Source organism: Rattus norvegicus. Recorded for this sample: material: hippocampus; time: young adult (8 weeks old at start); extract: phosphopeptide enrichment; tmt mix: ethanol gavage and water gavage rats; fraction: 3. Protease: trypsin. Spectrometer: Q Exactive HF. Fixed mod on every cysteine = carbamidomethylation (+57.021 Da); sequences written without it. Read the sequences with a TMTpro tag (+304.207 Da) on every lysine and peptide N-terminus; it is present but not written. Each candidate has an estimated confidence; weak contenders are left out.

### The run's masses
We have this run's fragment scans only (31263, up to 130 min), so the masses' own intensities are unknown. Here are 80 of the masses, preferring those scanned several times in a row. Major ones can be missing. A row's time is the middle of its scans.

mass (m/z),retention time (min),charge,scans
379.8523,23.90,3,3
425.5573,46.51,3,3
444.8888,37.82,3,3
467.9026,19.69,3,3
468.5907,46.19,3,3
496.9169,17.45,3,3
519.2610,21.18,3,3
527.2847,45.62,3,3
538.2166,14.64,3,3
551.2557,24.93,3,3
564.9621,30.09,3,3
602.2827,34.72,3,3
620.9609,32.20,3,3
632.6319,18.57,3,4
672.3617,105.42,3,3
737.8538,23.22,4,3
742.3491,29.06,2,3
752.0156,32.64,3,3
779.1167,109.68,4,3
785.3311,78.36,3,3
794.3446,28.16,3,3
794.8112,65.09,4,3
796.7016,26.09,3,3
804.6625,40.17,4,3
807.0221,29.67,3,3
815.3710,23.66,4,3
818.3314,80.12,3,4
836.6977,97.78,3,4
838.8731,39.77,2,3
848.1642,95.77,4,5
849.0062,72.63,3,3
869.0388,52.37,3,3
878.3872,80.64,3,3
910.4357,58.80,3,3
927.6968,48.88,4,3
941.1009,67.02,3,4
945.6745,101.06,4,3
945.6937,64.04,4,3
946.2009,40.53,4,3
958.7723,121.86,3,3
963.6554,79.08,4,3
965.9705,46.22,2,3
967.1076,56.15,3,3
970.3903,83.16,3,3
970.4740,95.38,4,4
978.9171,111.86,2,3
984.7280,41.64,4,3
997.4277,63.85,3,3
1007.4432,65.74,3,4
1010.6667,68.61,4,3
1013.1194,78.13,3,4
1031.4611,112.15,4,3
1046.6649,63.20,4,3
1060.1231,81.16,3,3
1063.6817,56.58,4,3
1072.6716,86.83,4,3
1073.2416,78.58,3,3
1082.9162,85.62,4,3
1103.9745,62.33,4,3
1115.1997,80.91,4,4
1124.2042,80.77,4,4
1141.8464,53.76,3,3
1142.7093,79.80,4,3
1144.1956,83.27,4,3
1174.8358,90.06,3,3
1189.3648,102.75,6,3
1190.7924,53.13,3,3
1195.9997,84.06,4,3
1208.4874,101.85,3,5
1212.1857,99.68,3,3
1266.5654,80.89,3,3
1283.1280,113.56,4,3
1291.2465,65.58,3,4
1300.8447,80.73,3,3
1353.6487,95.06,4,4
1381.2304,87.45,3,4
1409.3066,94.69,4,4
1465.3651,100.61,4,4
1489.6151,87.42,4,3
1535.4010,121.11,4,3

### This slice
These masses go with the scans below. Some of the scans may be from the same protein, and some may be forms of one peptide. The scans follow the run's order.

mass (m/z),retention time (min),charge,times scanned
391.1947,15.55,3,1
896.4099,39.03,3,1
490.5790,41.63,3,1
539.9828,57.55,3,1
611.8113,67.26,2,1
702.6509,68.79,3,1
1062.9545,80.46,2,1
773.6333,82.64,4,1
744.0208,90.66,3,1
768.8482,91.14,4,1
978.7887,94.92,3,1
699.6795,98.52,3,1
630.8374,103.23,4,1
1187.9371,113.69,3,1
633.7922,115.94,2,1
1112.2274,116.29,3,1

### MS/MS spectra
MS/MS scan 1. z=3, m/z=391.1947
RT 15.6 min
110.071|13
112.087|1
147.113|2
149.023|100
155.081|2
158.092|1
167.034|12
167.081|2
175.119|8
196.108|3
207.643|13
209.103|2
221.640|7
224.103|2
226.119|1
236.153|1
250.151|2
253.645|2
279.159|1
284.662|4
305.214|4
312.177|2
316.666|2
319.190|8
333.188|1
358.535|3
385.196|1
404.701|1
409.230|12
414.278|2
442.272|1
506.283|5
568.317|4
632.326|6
Peak assignments: 175.119 y1 +R | 312.177 y2 +H | 409.230 y3 +P | 506.283 y4 +P | 253.645 y4++ | 442.272 b1 +H | 221.640 b1++ | 250.151 b2++ +G | 158.092 y1-NH3 | 632.326 y6-H3PO4 | 316.666 y6-H3PO4++ | 568.317 b3-H3PO4 | 284.662 b3-H3PO4++ | 333.188 b4-H3PO4++ | 414.278 a1 | 358.535 parent-H3PO4+++ | 110.071 imm. H | 112.087 imm. R-NH3 | 305.214 whole tag
Sequence: HGS[Phospho]PPHR [confident]
From: Src homology 2 domain containing F (Shf, F1M4K0)

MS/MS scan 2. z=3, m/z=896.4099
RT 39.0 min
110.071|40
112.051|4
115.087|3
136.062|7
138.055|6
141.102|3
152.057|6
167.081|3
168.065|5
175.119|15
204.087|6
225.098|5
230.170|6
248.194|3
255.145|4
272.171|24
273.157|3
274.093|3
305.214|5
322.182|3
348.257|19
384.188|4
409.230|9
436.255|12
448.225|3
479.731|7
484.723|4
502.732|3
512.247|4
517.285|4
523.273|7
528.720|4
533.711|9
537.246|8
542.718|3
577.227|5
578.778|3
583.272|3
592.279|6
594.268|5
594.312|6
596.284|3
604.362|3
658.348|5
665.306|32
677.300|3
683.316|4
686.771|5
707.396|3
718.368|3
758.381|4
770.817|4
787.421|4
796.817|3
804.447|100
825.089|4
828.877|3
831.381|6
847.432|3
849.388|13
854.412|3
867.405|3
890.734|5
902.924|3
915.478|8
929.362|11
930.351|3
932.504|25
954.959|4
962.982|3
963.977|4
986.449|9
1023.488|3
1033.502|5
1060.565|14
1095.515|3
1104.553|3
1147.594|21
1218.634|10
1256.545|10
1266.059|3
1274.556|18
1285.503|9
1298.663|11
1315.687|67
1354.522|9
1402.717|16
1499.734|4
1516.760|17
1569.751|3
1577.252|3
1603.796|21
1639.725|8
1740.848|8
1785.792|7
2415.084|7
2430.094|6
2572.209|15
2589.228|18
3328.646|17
Peak assignments: 175.119 y1 +R | 272.171 y2 +P | 409.230 y3 +H | 523.273 y4 +N | 594.312 y5 +A | 707.396 y6 +L | 804.447 y7 +P | 932.504 y8 +Q | 1060.565 y9 +Q | 1147.594 y10 +S | 1218.634 y11 +A | 1315.687 y12 +P | 658.348 y12++ | 1402.717 y13 +S | 1516.760 y14 +N | 1603.796 y15 +S | 1740.848 y16 +H | 436.255 b1 +M | 596.284 b2 +C | 542.718 b6++ | 1285.503 b8 +SN | 686.771 b9++ +S | 770.817 b11++ +PA | 255.145 y2-NH3 | 787.421 y7-NH3 | 915.478 y8-NH3 | 1298.663 y12-NH3 | 1499.734 y14-NH3 | 665.306 b3-H3PO4 | 849.388 b5-H3PO4 | 929.362 b5-H2O | 986.449 b6-H3PO4 | 533.711 b6-H2O++ | 537.246 b7-H3PO4++ | 577.227 b7-H2O++ | 594.268 b8-H3PO4++ | 1274.556 b9-H3PO4 | 1354.522 b9-H2O | 1785.792 b14-H3PO4 | 890.734 parent-NH3+++ | 225.098 int. SH | 384.188 int. PASQ | 512.247 int. PASQQ | 110.071 imm. H | 305.214 whole tag
Sequence: MCS[Phospho]PSHSNSPASQQPLANHPR [probable]; else MCSPS[Phospho]HSNSPASQQPLANHPR [unlikely]
The fragments leave the site open.
From: Protein transport protein sec16 (Sec16a, A0A8I5ZTA3)

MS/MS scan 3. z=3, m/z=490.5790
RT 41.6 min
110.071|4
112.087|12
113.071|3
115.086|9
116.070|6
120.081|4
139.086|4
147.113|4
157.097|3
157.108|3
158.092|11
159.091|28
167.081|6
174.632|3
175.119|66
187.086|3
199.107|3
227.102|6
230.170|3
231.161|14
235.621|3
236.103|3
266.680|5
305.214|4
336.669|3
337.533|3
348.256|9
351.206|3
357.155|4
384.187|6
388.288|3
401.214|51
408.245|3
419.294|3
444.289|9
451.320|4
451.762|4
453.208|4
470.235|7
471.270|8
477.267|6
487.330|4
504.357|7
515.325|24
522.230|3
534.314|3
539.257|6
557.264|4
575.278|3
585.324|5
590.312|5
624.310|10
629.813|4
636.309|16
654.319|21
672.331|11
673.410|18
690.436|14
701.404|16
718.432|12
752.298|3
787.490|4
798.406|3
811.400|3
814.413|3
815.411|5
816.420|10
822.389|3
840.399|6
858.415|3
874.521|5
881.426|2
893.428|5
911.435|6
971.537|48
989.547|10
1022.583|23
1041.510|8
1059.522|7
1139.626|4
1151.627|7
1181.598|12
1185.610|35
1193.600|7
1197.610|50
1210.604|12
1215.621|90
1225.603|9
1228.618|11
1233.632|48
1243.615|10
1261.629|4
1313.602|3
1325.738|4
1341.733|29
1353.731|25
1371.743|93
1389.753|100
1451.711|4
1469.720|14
Peak assignments: 175.119 y1 +R | 401.214 y3 +PE | 752.298 y6 +PSS[Phospho] | 231.161 b1++ +R | 266.680 b2++ +A | 718.432 b3 +W | 408.245 b4++ +P | 451.762 b5++ +S | 157.108 y1-H2O | 158.092 y1-NH3 | 384.187 y3-NH3 | 470.235 y4-H3PO4 | 235.621 y4-H3PO4++ | 557.264 y5-H3PO4 | 654.319 y6-H3PO4 | 840.399 y7-H3PO4 | 911.435 y8-H3PO4 | 515.325 b2-NH3 | 701.404 b3-NH3 | 351.206 b3-NH3++ | 971.537 b6-H3PO4 | 575.278 b7-NH3++ | 504.357 a2 | 690.436 a3 | 1469.720 parent | 112.087 imm. R-NH3 | 159.091 imm. W | 305.214 whole tag
Sequence: RAWPSS[Phospho]PER [confident]
From: Voltage-dependent P/Q-type calcium channel subunit alpha-1A (Cacna1a, P54282)

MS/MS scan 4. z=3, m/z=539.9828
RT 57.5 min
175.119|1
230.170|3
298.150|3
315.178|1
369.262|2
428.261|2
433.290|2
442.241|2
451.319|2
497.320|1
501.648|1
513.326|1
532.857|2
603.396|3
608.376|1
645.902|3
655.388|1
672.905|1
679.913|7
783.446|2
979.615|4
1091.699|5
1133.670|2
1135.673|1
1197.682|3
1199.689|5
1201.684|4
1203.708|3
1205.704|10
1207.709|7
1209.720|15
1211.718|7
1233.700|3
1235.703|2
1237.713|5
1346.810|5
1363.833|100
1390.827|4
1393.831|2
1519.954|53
Peak assignments: 175.119 y1 +R | 369.262 b1++ +K | 433.290 b2++ +Q | 979.615 b3 +N | 603.396 b5++ +LL | 315.178 y3-H3PO4 | 428.261 y4-H3PO4 | 655.388 y6-H3PO4 | 783.446 y7-H3PO4
Sequence: KQNLLAS[Phospho]R [probable]
From: Voltage-dependent P/Q-type calcium channel subunit alpha-1A (Cacna1a, P54282)

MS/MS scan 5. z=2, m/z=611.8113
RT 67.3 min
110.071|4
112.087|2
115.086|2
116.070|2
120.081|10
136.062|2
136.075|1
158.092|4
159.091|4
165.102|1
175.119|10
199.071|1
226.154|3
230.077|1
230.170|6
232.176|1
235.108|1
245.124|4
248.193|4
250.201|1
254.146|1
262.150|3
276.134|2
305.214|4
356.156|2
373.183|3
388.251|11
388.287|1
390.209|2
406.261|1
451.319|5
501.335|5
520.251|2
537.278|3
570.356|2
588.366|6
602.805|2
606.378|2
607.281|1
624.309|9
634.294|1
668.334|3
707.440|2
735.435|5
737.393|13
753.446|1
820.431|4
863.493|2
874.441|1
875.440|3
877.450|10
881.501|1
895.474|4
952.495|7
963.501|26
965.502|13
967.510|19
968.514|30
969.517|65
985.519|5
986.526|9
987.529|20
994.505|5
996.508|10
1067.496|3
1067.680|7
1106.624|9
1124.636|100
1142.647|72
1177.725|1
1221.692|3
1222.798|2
Peak assignments: 175.119 y1 +R | 262.150 y2 +S | 390.209 y3 +Q | 537.278 y4 +F | 624.309 y5 +S | 737.393 y6 +I | 158.092 y1-NH3 | 245.124 y2-NH3 | 373.183 y3-NH3 | 520.251 y4-NH3 | 607.281 y5-NH3 | 501.335 b2-H3PO4 | 588.366 b3-H3PO4 | 668.334 b3-H2O | 735.435 b4-H3PO4 | 863.493 b5-H3PO4 | 602.805 parent-H2O++ | 112.087 imm. R-NH3 | 120.081 imm. F | 305.214 whole tag
Sequence: T[Phospho]ISFQSR [probable]
From: Acyl-CoA thioesterase 9 (Acot9, F7ETS0)

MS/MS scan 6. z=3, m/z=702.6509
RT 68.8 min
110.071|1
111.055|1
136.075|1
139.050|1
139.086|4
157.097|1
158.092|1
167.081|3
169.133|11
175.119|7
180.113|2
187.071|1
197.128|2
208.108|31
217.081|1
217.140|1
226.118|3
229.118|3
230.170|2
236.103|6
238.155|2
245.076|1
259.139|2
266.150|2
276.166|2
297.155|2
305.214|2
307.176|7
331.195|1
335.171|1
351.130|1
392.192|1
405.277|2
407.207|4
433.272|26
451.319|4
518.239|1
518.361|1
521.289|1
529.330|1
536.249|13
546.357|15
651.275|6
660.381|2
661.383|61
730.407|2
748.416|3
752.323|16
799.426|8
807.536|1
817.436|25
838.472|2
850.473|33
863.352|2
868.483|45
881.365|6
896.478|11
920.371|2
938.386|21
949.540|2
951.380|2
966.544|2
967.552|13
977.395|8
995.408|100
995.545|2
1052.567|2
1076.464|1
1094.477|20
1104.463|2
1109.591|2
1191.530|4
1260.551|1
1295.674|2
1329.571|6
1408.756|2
Peak assignments: 175.119 y1 +R | 276.166 y2 +T | 407.207 y3 +M | 536.249 y4 +E | 651.275 y5 +D | 752.323 y6 +T | 881.365 y7 +E | 938.386 y8 +G | 995.408 y9 +G | 1094.477 y10 +V | 1191.530 y11 +P | 433.272 b1 +Q | 546.357 b2 +I | 661.383 b3 +D | 748.416 b4 +S | 158.092 y1-NH3 | 259.139 y2-NH3 | 518.239 y4-H2O | 863.352 y7-H2O | 920.371 y8-H2O | 977.395 y9-H2O | 1076.464 y10-H2O | 1260.551 y12-H3PO4 | 529.330 b2-NH3 | 730.407 b4-H2O | 817.436 b5-H3PO4 | 405.277 a1 | 518.361 a2 | 157.097 int. VG | 169.133 int. PV-CO | 187.071 int. GE | 197.128 int. PV | 217.081 int. TD | 229.118 int. ID | 245.076 int. DE | 305.214 whole tag
Sequence: QIDSS[Phospho]PVGGETDEMTR [confident]
From: Protein transport protein sec16 (Sec16a, A0A8I5ZTA3)

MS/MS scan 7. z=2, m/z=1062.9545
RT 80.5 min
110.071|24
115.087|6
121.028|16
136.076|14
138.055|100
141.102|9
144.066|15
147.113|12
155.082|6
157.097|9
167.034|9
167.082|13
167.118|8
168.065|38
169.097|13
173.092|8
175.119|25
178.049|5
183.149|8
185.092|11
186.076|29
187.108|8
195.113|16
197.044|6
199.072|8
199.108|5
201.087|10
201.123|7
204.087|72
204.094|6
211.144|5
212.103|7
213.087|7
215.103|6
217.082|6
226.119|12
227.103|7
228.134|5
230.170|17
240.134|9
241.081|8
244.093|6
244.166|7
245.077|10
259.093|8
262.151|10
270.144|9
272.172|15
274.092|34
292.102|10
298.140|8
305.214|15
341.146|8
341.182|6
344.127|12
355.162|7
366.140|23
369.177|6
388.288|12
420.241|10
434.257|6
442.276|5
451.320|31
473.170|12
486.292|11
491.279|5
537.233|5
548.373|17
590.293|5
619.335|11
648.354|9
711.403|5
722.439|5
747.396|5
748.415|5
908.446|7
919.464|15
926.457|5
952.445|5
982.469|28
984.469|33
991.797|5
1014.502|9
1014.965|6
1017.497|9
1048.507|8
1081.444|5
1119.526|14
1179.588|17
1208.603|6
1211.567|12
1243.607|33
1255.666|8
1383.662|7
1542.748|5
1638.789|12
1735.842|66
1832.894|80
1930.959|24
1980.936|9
Peak assignments: none made
Sequence: unknown

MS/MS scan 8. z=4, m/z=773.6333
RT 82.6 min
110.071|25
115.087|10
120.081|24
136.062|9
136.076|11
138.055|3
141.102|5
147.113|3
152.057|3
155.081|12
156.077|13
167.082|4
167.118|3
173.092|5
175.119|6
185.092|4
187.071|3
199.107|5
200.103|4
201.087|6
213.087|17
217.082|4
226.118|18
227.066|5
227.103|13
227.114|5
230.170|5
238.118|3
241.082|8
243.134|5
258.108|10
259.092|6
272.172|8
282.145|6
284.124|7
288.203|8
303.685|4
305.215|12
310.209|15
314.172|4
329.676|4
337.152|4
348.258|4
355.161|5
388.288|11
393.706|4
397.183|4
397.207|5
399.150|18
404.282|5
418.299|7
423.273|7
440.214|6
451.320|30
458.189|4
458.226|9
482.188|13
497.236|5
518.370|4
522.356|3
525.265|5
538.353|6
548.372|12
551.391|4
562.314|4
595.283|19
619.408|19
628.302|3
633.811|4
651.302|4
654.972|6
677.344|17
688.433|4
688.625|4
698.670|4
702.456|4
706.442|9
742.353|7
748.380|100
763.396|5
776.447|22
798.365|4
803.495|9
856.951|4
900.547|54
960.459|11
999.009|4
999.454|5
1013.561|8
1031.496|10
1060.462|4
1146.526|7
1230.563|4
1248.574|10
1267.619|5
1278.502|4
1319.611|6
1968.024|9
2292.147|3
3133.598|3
Peak assignments: 451.320 y1 +K | 522.356 y2 +A | 619.408 y3 +P | 310.209 y3++ | 706.442 y4 +S | 803.495 y5 +P | 900.547 y6 +P | 418.299 b1 +L | 776.447 b5 | 688.433 y4-H2O | 1013.561 b8-H3PO4 | 282.145 int. PPS | 284.124 int. GEP | 355.161 int. GEPA | 110.071 imm. H | 305.215 whole tag
Sequence: LATGEPAS[Phospho]PHDSLGHS[Phospho]GLPPSPAK [possible]; else LATGEPAS[Phospho]PHDS[Phospho]LGHSGLPPSPAK [unlikely]; else LATGEPASPHDS[Phospho]LGHS[Phospho]GLPPSPAK [unlikely]
The fragments leave the site open.
From: Voltage-dependent P/Q-type calcium channel subunit alpha-1A (Cacna1a, P54282)

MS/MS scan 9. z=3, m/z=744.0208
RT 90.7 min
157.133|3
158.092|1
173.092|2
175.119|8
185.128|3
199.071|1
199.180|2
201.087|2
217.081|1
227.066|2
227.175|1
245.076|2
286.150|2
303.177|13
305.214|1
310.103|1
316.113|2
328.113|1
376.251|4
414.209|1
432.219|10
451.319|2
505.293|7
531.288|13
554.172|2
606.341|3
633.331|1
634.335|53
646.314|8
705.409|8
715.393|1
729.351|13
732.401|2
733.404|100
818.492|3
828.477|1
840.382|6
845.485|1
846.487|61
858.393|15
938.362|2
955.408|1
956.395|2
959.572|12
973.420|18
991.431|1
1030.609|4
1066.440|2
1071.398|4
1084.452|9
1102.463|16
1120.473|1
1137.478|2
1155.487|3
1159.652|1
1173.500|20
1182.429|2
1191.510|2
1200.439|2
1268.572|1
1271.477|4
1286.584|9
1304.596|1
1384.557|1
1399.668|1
Peak assignments: 175.119 y1 +R | 303.177 y2 +Q | 432.219 y3 +E | 531.288 y4 +V | 646.314 y5 +D | 1071.398 y8 +DET[Phospho] | 1200.439 y9 +E | 1271.477 y10 +A | 1384.557 y11 +L | 376.251 b1 +A | 505.293 b2 +E | 634.335 b3 +E | 733.404 b4 +V | 846.487 b5 +I | 959.572 b6 +L | 1030.609 b7 +A | 1159.652 b8 +E | 158.092 y1-NH3 | 286.150 y2-NH3 | 414.209 y3-H2O | 729.351 y6-H3PO4 | 858.393 y7-H3PO4 | 938.362 y7-H2O | 973.420 y8-H3PO4 | 1102.463 y9-H3PO4 | 1182.429 y9-H2O | 1173.500 y10-H3PO4 | 1286.584 y11-H3PO4 | 1399.668 y12-H3PO4 | 715.393 b4-H2O | 828.477 b5-H2O | 606.341 a3 | 705.409 a4 | 818.492 a5 | 157.133 int. LA-CO | 173.092 int. AE-CO | 185.128 int. LA | 199.180 int. IL-CO | 201.087 int. AE | 217.081 int. ED-CO | 227.066 int. ED-H2O | 227.175 int. IL | 245.076 int. ED | 316.113 int. AED | 305.214 whole tag
Sequence: AEEVILAEDET[Phospho]DVEQR [confident]
From: Voltage-dependent P/Q-type calcium channel subunit alpha-1A (Cacna1a, P54282)

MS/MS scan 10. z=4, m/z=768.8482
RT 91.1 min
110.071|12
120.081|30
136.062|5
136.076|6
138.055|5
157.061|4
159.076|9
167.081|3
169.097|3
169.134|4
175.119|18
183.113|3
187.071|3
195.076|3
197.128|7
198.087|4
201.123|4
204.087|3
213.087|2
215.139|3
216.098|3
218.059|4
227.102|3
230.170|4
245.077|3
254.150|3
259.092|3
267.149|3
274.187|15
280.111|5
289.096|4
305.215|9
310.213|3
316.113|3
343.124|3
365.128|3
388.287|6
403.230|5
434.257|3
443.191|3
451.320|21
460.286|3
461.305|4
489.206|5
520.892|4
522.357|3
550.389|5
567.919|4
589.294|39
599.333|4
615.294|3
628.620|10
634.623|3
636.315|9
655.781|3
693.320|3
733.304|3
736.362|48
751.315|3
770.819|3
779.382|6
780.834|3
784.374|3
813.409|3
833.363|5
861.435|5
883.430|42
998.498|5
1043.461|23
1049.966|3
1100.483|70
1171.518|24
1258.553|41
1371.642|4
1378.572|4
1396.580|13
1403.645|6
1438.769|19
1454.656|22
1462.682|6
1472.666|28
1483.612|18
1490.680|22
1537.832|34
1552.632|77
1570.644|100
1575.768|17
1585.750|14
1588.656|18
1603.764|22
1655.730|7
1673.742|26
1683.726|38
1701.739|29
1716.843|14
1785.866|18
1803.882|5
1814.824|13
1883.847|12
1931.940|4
Peak assignments: 175.119 y1 +R | 274.187 y2 +V | 403.230 y3 +E | 589.294 y5 +GE | 736.362 y6 +F | 883.430 y7 +F | 1043.461 y8 +C | 1100.483 y9 +G | 1171.518 y10 +A | 1258.553 y11 +S | 1371.642 y12 +L | 434.257 b1 +E | 636.315 b3 +SD | 443.191 b9+++ | 751.315 b11++ +SS | 1588.656 b12 +S | 1701.739 b13 +L | 567.919 b13+++ | 1814.824 b14 +L | 634.623 b15+++ +S | 861.435 b5-H3PO4 | 998.498 b6-H3PO4 | 615.294 b9-H3PO4++ | 1396.580 b10-H2O | 1403.645 b11-H3PO4 | 1483.612 b11-H2O | 1490.680 b12-H3PO4 | 1570.644 b12-H2O | 1603.764 b13-H3PO4 | 1683.726 b13-H2O | 1716.843 b14-H3PO4 | 1803.882 b15-H3PO4 | 1883.847 b15-H2O | 1931.940 b17-H3PO4 | 1673.742 a13 | 159.076 int. SA | 183.113 int. SL-H2O | 187.071 int. GE | 198.087 int. SAG-H2O | 201.123 int. SL | 216.098 int. SAG | 218.059 int. GC | 259.092 int. EE | 289.096 int. AGC | 316.113 int. GEE | 365.128 int. GCF | 110.071 imm. H | 120.081 imm. F | 305.215 whole tag
Sequence: ESDRS[Phospho]HSGSSSSLLSAGCFFGEEVR [possible]; else ESDRSHS[Phospho]GSSSSLLSAGCFFGEEVR [unlikely]; else ESDRSHSGS[Phospho]SSSLLSAGCFFGEEVR [unlikely]
The fragments leave the site open.
From: Tectonin beta-propeller repeat-containing protein 1 (Tecpr1, Q3ZBA0)

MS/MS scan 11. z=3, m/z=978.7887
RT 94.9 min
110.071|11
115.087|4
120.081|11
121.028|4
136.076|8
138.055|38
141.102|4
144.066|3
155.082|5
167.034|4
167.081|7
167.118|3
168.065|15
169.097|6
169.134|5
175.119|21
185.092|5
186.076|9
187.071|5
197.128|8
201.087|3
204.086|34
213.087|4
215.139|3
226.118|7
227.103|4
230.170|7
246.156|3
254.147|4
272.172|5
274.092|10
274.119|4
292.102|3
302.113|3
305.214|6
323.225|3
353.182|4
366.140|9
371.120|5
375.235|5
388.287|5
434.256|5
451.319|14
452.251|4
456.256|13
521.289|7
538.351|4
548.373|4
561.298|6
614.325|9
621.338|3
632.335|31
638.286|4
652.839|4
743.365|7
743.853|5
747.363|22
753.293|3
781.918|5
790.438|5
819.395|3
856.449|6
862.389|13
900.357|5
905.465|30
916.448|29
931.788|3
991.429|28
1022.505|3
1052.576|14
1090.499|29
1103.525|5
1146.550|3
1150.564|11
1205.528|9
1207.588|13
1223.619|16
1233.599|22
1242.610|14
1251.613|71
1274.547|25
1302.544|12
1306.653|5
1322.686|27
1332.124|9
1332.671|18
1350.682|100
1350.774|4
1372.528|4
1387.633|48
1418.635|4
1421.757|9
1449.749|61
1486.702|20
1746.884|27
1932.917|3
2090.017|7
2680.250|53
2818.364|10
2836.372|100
Peak assignments: 175.119 y1 +R | 375.235 y3 +LS | 561.298 y5 +GE | 632.335 y6 +A | 747.363 y7 +D | 862.389 y8 +D | 991.429 y9 +E | 1090.499 y10 +V | 1205.528 y11 +D | 1372.528 y12 +S[Phospho] | 434.256 b1 +E | 790.438 b4 +RAE | 905.465 b5 +D | 1150.564 b8 +STG | 1251.613 b9 +T | 1350.682 b10 +V | 1449.749 b11 +V | 781.918 b12++ +I | 614.325 y6-H2O | 1274.547 y12-H3PO4 | 1387.633 y13-H3PO4 | 1486.702 y14-H3PO4 | 743.853 y14-H3PO4++ | 1233.599 b9-H2O | 1332.671 b10-H2O | 1746.884 b14-H3PO4 | 2090.017 b17-H3PO4 | 1223.619 a9 | 1322.686 a10 | 1421.757 a11 | 187.071 int. DA | 201.087 int. AE | 305.214 whole tag
Sequence: ERAEDSTGTVVIS[Phospho]DVEDDAGELSR [confident]
From: Afadin- and alpha-actinin-binding protein (Ssx2ip, Q8CGZ2)

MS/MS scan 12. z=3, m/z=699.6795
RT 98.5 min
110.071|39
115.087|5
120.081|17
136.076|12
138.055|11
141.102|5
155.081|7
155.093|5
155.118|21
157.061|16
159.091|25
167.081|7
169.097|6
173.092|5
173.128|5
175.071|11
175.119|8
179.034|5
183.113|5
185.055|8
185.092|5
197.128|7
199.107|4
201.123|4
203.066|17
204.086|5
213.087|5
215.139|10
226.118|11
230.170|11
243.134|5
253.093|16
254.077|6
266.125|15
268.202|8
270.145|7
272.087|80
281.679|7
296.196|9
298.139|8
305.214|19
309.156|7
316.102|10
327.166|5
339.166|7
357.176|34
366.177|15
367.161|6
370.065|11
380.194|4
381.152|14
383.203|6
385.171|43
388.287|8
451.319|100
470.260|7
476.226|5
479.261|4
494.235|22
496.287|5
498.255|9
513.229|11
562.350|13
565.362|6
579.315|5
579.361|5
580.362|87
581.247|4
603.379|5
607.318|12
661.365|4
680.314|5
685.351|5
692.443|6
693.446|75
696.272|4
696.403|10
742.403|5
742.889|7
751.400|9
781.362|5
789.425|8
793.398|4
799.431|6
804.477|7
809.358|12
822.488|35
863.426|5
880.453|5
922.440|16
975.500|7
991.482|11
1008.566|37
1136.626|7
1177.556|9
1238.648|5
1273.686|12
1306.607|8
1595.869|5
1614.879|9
Peak assignments: none made
Sequence: none found

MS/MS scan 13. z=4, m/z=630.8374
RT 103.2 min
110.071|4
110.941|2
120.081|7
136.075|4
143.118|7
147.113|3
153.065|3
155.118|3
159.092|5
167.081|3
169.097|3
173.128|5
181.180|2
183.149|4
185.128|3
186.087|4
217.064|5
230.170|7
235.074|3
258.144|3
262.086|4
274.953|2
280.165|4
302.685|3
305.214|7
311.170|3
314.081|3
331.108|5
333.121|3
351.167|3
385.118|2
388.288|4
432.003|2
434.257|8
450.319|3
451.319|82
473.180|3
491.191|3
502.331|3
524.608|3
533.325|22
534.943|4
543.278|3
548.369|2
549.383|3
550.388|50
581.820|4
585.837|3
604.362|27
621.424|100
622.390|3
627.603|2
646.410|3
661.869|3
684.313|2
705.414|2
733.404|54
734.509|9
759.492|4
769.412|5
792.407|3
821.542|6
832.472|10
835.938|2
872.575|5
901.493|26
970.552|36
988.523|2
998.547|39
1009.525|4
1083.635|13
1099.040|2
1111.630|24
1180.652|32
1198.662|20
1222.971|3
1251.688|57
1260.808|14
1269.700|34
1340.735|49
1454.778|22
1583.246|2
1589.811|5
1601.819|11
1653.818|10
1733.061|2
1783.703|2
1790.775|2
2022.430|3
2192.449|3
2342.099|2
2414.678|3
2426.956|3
Peak assignments: 451.319 y1 +K | 550.388 y2 +V | 621.424 y3 +A | 734.509 y4 +I | 821.542 y5 +S | 434.257 b1 +E | 533.325 b2 +V | 604.362 b3 +A | 733.404 b4 +E | 832.472 b5 +V | 901.493 b6-H3PO4 | 998.547 b7-H3PO4 | 1111.630 b8-H3PO4 | 1198.662 b9-H3PO4 | 1269.700 b10-H3PO4 | 1340.735 b11-H3PO4 | 1454.778 b12-H3PO4 | 1601.819 b13-H3PO4 | 705.414 a4 | 185.128 int. IA | 186.087 int. AN | 217.064 int. M[Oxidation]S-H2O | 235.074 int. M[Oxidation]S | 262.086 int. NM[Oxidation] | 333.121 int. ANM[Oxidation] | 305.214 whole tag
Sequence: EVAEVS[Phospho]PLSAANM[Oxidation]SIAVK [confident]
From: Voltage-dependent P/Q-type calcium channel subunit alpha-1A (Cacna1a, P54282)

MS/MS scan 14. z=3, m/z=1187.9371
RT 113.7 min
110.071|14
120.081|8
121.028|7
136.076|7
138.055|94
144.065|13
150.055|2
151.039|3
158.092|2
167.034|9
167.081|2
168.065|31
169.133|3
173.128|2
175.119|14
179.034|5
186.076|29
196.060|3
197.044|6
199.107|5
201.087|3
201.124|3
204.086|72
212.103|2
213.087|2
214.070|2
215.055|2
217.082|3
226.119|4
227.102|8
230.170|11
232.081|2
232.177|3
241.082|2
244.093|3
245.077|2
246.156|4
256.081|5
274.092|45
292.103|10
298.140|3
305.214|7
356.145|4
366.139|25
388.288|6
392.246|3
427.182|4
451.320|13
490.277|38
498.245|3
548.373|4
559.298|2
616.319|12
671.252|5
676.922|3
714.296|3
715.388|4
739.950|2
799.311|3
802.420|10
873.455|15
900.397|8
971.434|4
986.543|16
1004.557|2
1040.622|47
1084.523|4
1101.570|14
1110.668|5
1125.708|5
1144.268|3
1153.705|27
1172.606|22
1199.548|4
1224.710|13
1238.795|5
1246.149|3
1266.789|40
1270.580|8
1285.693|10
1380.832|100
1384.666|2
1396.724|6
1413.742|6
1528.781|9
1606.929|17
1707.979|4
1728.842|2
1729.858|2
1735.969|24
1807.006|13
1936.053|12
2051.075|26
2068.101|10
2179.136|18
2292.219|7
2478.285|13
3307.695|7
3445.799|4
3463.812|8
Peak assignments: 175.119 y1 +R | 246.156 y2 +A | 490.277 y4 +PF | 714.296 y6 +GS[Phospho] | 900.397 y8 +SV | 971.434 y9 +A | 1084.523 y10 +I | 1199.548 y11 +D | 1270.580 y12 +A | 392.246 b1 +S | 1040.622 b4 +KTD | 1153.705 b5 +L | 1266.789 b6 +L | 1380.832 b7 +N | 1606.929 b9 +PE | 1735.969 b10 +E | 1807.006 b11 +A | 1936.053 b12 +E | 2051.075 b13 +D | 2179.136 b14 +Q | 2292.219 b15 +L | 2478.285 b17 +AD | 158.092 y1-NH3 | 559.298 y5-H3PO4 | 616.319 y6-H3PO4 | 715.388 y7-H3PO4 | 802.420 y8-H3PO4 | 873.455 y9-H3PO4 | 986.543 y10-H3PO4 | 1101.570 y11-H3PO4 | 1172.606 y12-H3PO4 | 1285.693 y13-H3PO4 | 1413.742 y14-H3PO4 | 1528.781 y15-H3PO4 | 1728.842 y17-H3PO4 | 1125.708 a5 | 1238.795 a6 | 1707.979 a10 | 199.107 int. PE-CO | 201.087 int. EA | 212.103 int. NP | 217.082 int. TD | 227.102 int. PE | 244.093 int. DQ | 245.077 int. ED | 356.145 int. PEE | 427.182 int. PEEA | 671.252 int. PEEAED | 120.081 imm. F | 305.214 whole tag | 1729.858 y17-H3PO4 13C
Sequence: SKTDLLNPEEAEDQLADIASVGS[Phospho]PFAR [confident]
From: Voltage-dependent P/Q-type calcium channel subunit alpha-1A (Cacna1a, P54282)

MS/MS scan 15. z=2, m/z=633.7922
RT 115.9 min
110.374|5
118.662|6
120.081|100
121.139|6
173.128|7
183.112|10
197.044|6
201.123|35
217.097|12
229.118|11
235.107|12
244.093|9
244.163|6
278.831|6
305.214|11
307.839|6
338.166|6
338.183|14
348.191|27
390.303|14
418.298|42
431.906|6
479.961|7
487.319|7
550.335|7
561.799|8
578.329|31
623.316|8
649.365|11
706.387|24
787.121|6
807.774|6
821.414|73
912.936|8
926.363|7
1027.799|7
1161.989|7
Peak assignments: 418.298 b1 +I | 578.329 b2 +C | 649.365 b3 +A | 706.387 b4 +G | 821.414 b5 +D | 201.123 y2-H3PO4 | 348.191 y3-H3PO4 | 390.303 a1 | 550.335 a2 | 244.093 int. AGD | 120.081 imm. F | 305.214 whole tag
Sequence: ICAGDFS[Phospho]L [confident]
From: Long-chain fatty acid transport protein 1 (Slc27a1, P97849)

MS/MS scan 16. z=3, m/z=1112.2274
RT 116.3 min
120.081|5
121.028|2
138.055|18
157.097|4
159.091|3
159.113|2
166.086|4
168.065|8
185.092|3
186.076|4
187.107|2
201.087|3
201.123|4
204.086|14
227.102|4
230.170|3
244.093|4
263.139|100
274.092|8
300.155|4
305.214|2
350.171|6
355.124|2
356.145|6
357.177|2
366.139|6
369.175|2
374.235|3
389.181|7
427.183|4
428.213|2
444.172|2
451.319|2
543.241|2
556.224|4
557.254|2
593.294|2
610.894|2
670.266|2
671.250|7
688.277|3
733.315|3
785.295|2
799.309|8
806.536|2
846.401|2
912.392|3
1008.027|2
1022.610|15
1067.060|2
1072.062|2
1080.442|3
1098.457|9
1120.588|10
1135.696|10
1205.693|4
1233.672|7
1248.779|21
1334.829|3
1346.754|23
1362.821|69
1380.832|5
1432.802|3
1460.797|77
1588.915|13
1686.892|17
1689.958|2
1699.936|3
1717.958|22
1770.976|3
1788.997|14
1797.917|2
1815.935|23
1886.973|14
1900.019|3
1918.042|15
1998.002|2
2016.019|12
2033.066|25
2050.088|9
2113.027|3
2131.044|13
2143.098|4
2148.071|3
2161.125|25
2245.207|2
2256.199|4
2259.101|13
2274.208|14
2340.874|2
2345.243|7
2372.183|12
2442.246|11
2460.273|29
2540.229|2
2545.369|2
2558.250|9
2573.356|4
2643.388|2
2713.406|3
Peak assignments: 166.086 y1 +F | 263.139 y2 +P | 350.171 y3 +S | 593.294 y6 +SVG | 1120.588 b4 | 1233.672 b5 +L | 1346.754 b6 +L | 1460.797 b7 +N | 1686.892 b9 +PE | 1815.935 b10 +E | 1886.973 b11 +A | 2016.019 b12 +E | 2131.044 b13 +D | 2259.101 b14 +Q | 2372.183 b15 +L | 2558.250 b17 +AD | 389.181 y4-H2O | 806.536 b2-H3PO4 | 1022.610 b4-H3PO4 | 1135.696 b5-H3PO4 | 1248.779 b6-H3PO4 | 1362.821 b7-H3PO4 | 1588.915 b9-H3PO4 | 1717.958 b10-H3PO4 | 1797.917 b10-H2O | 1788.997 b11-H3PO4 | 1918.042 b12-H3PO4 | 1998.002 b12-H2O | 2033.066 b13-H3PO4 | 2113.027 b13-H2O | 2161.125 b14-H3PO4 | 2274.208 b15-H3PO4 | 2345.243 b16-H3PO4 | 2460.273 b17-H3PO4 | 2540.229 b17-H2O | 2573.356 b18-H3PO4 | 1432.802 a7 | 157.097 int. VG | 159.113 int. SV-CO | 185.092 int. SP | 187.107 int. SV | 201.087 int. EA | 227.102 int. PE | 244.093 int. DQ | 300.155 int. LAD | 356.145 int. PEE | 357.177 int. DQL | 427.183 int. PEEA | 428.213 int. DQLA | 444.172 int. AEDQ | 556.224 int. PEEAE | 671.250 int. PEEAED | 120.081 imm. F | 305.214 whole tag
Sequence: S[Phospho]KTDLLNPEEAEDQLADIASVGSPF [likely]; else SKT[Phospho]DLLNPEEAEDQLADIASVGSPF [unlikely]
The fragments leave the site open.
From: Voltage-dependent P/Q-type calcium channel subunit alpha-1A (Cacna1a, P54282)

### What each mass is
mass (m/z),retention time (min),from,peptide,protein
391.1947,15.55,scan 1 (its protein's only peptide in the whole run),HGS[Phospho]PPHR,Shf (rests on one peptide)
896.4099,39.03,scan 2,MCS[Phospho]PSHSNSPASQQPLANHPR (site uncertain),Sec16a
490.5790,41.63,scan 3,RAWPSS[Phospho]PER,Cacna1a
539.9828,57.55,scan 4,KQNLLAS[Phospho]R,Cacna1a
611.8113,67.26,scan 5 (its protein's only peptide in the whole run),T[Phospho]ISFQSR,Acot9 (rests on one peptide)
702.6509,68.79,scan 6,QIDSS[Phospho]PVGGETDEMTR,Sec16a
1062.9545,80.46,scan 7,unassigned,-
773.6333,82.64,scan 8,LATGEPAS[Phospho]PHDSLGHS[Phospho]GLPPSPAK (site uncertain),Cacna1a
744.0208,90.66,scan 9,AEEVILAEDET[Phospho]DVEQR,Cacna1a
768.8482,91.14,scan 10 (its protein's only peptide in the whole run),ESDRS[Phospho]HSGSSSSLLSAGCFFGEEVR (site uncertain),Tecpr1 (rests on one peptide)
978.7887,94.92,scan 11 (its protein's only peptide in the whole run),ERAEDSTGTVVIS[Phospho]DVEDDAGELSR,Ssx2ip (rests on one peptide)
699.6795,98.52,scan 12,unassigned,-
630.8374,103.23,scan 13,EVAEVS[Phospho]PLSAANM[Oxidation]SIAVK,Cacna1a
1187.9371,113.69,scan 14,SKTDLLNPEEAEDQLADIASVGS[Phospho]PFAR,Cacna1a
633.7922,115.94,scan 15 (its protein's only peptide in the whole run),ICAGDFS[Phospho]L,Slc27a1 (rests on one peptide)
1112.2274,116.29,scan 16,S[Phospho]KTDLLNPEEAEDQLADIASVGSPF (site uncertain),Cacna1a

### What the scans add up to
- Scans 2 and 6: 2 peptides of Protein transport protein sec16 (Sec16a, A0A8I5ZTA3). These scans cover residues 579-594 and 1015-1035 of its 2366 residues.
- Scans 3, 4, 8, 9, 13, 14 and 16: 7 peptides of Voltage-dependent P/Q-type calcium channel subunit alpha-1A (Cacna1a, P54282). These scans cover residues 401-416, 431-457, 747-764, 786-793, 862-870 and 1031-1054 of its 2212 residues.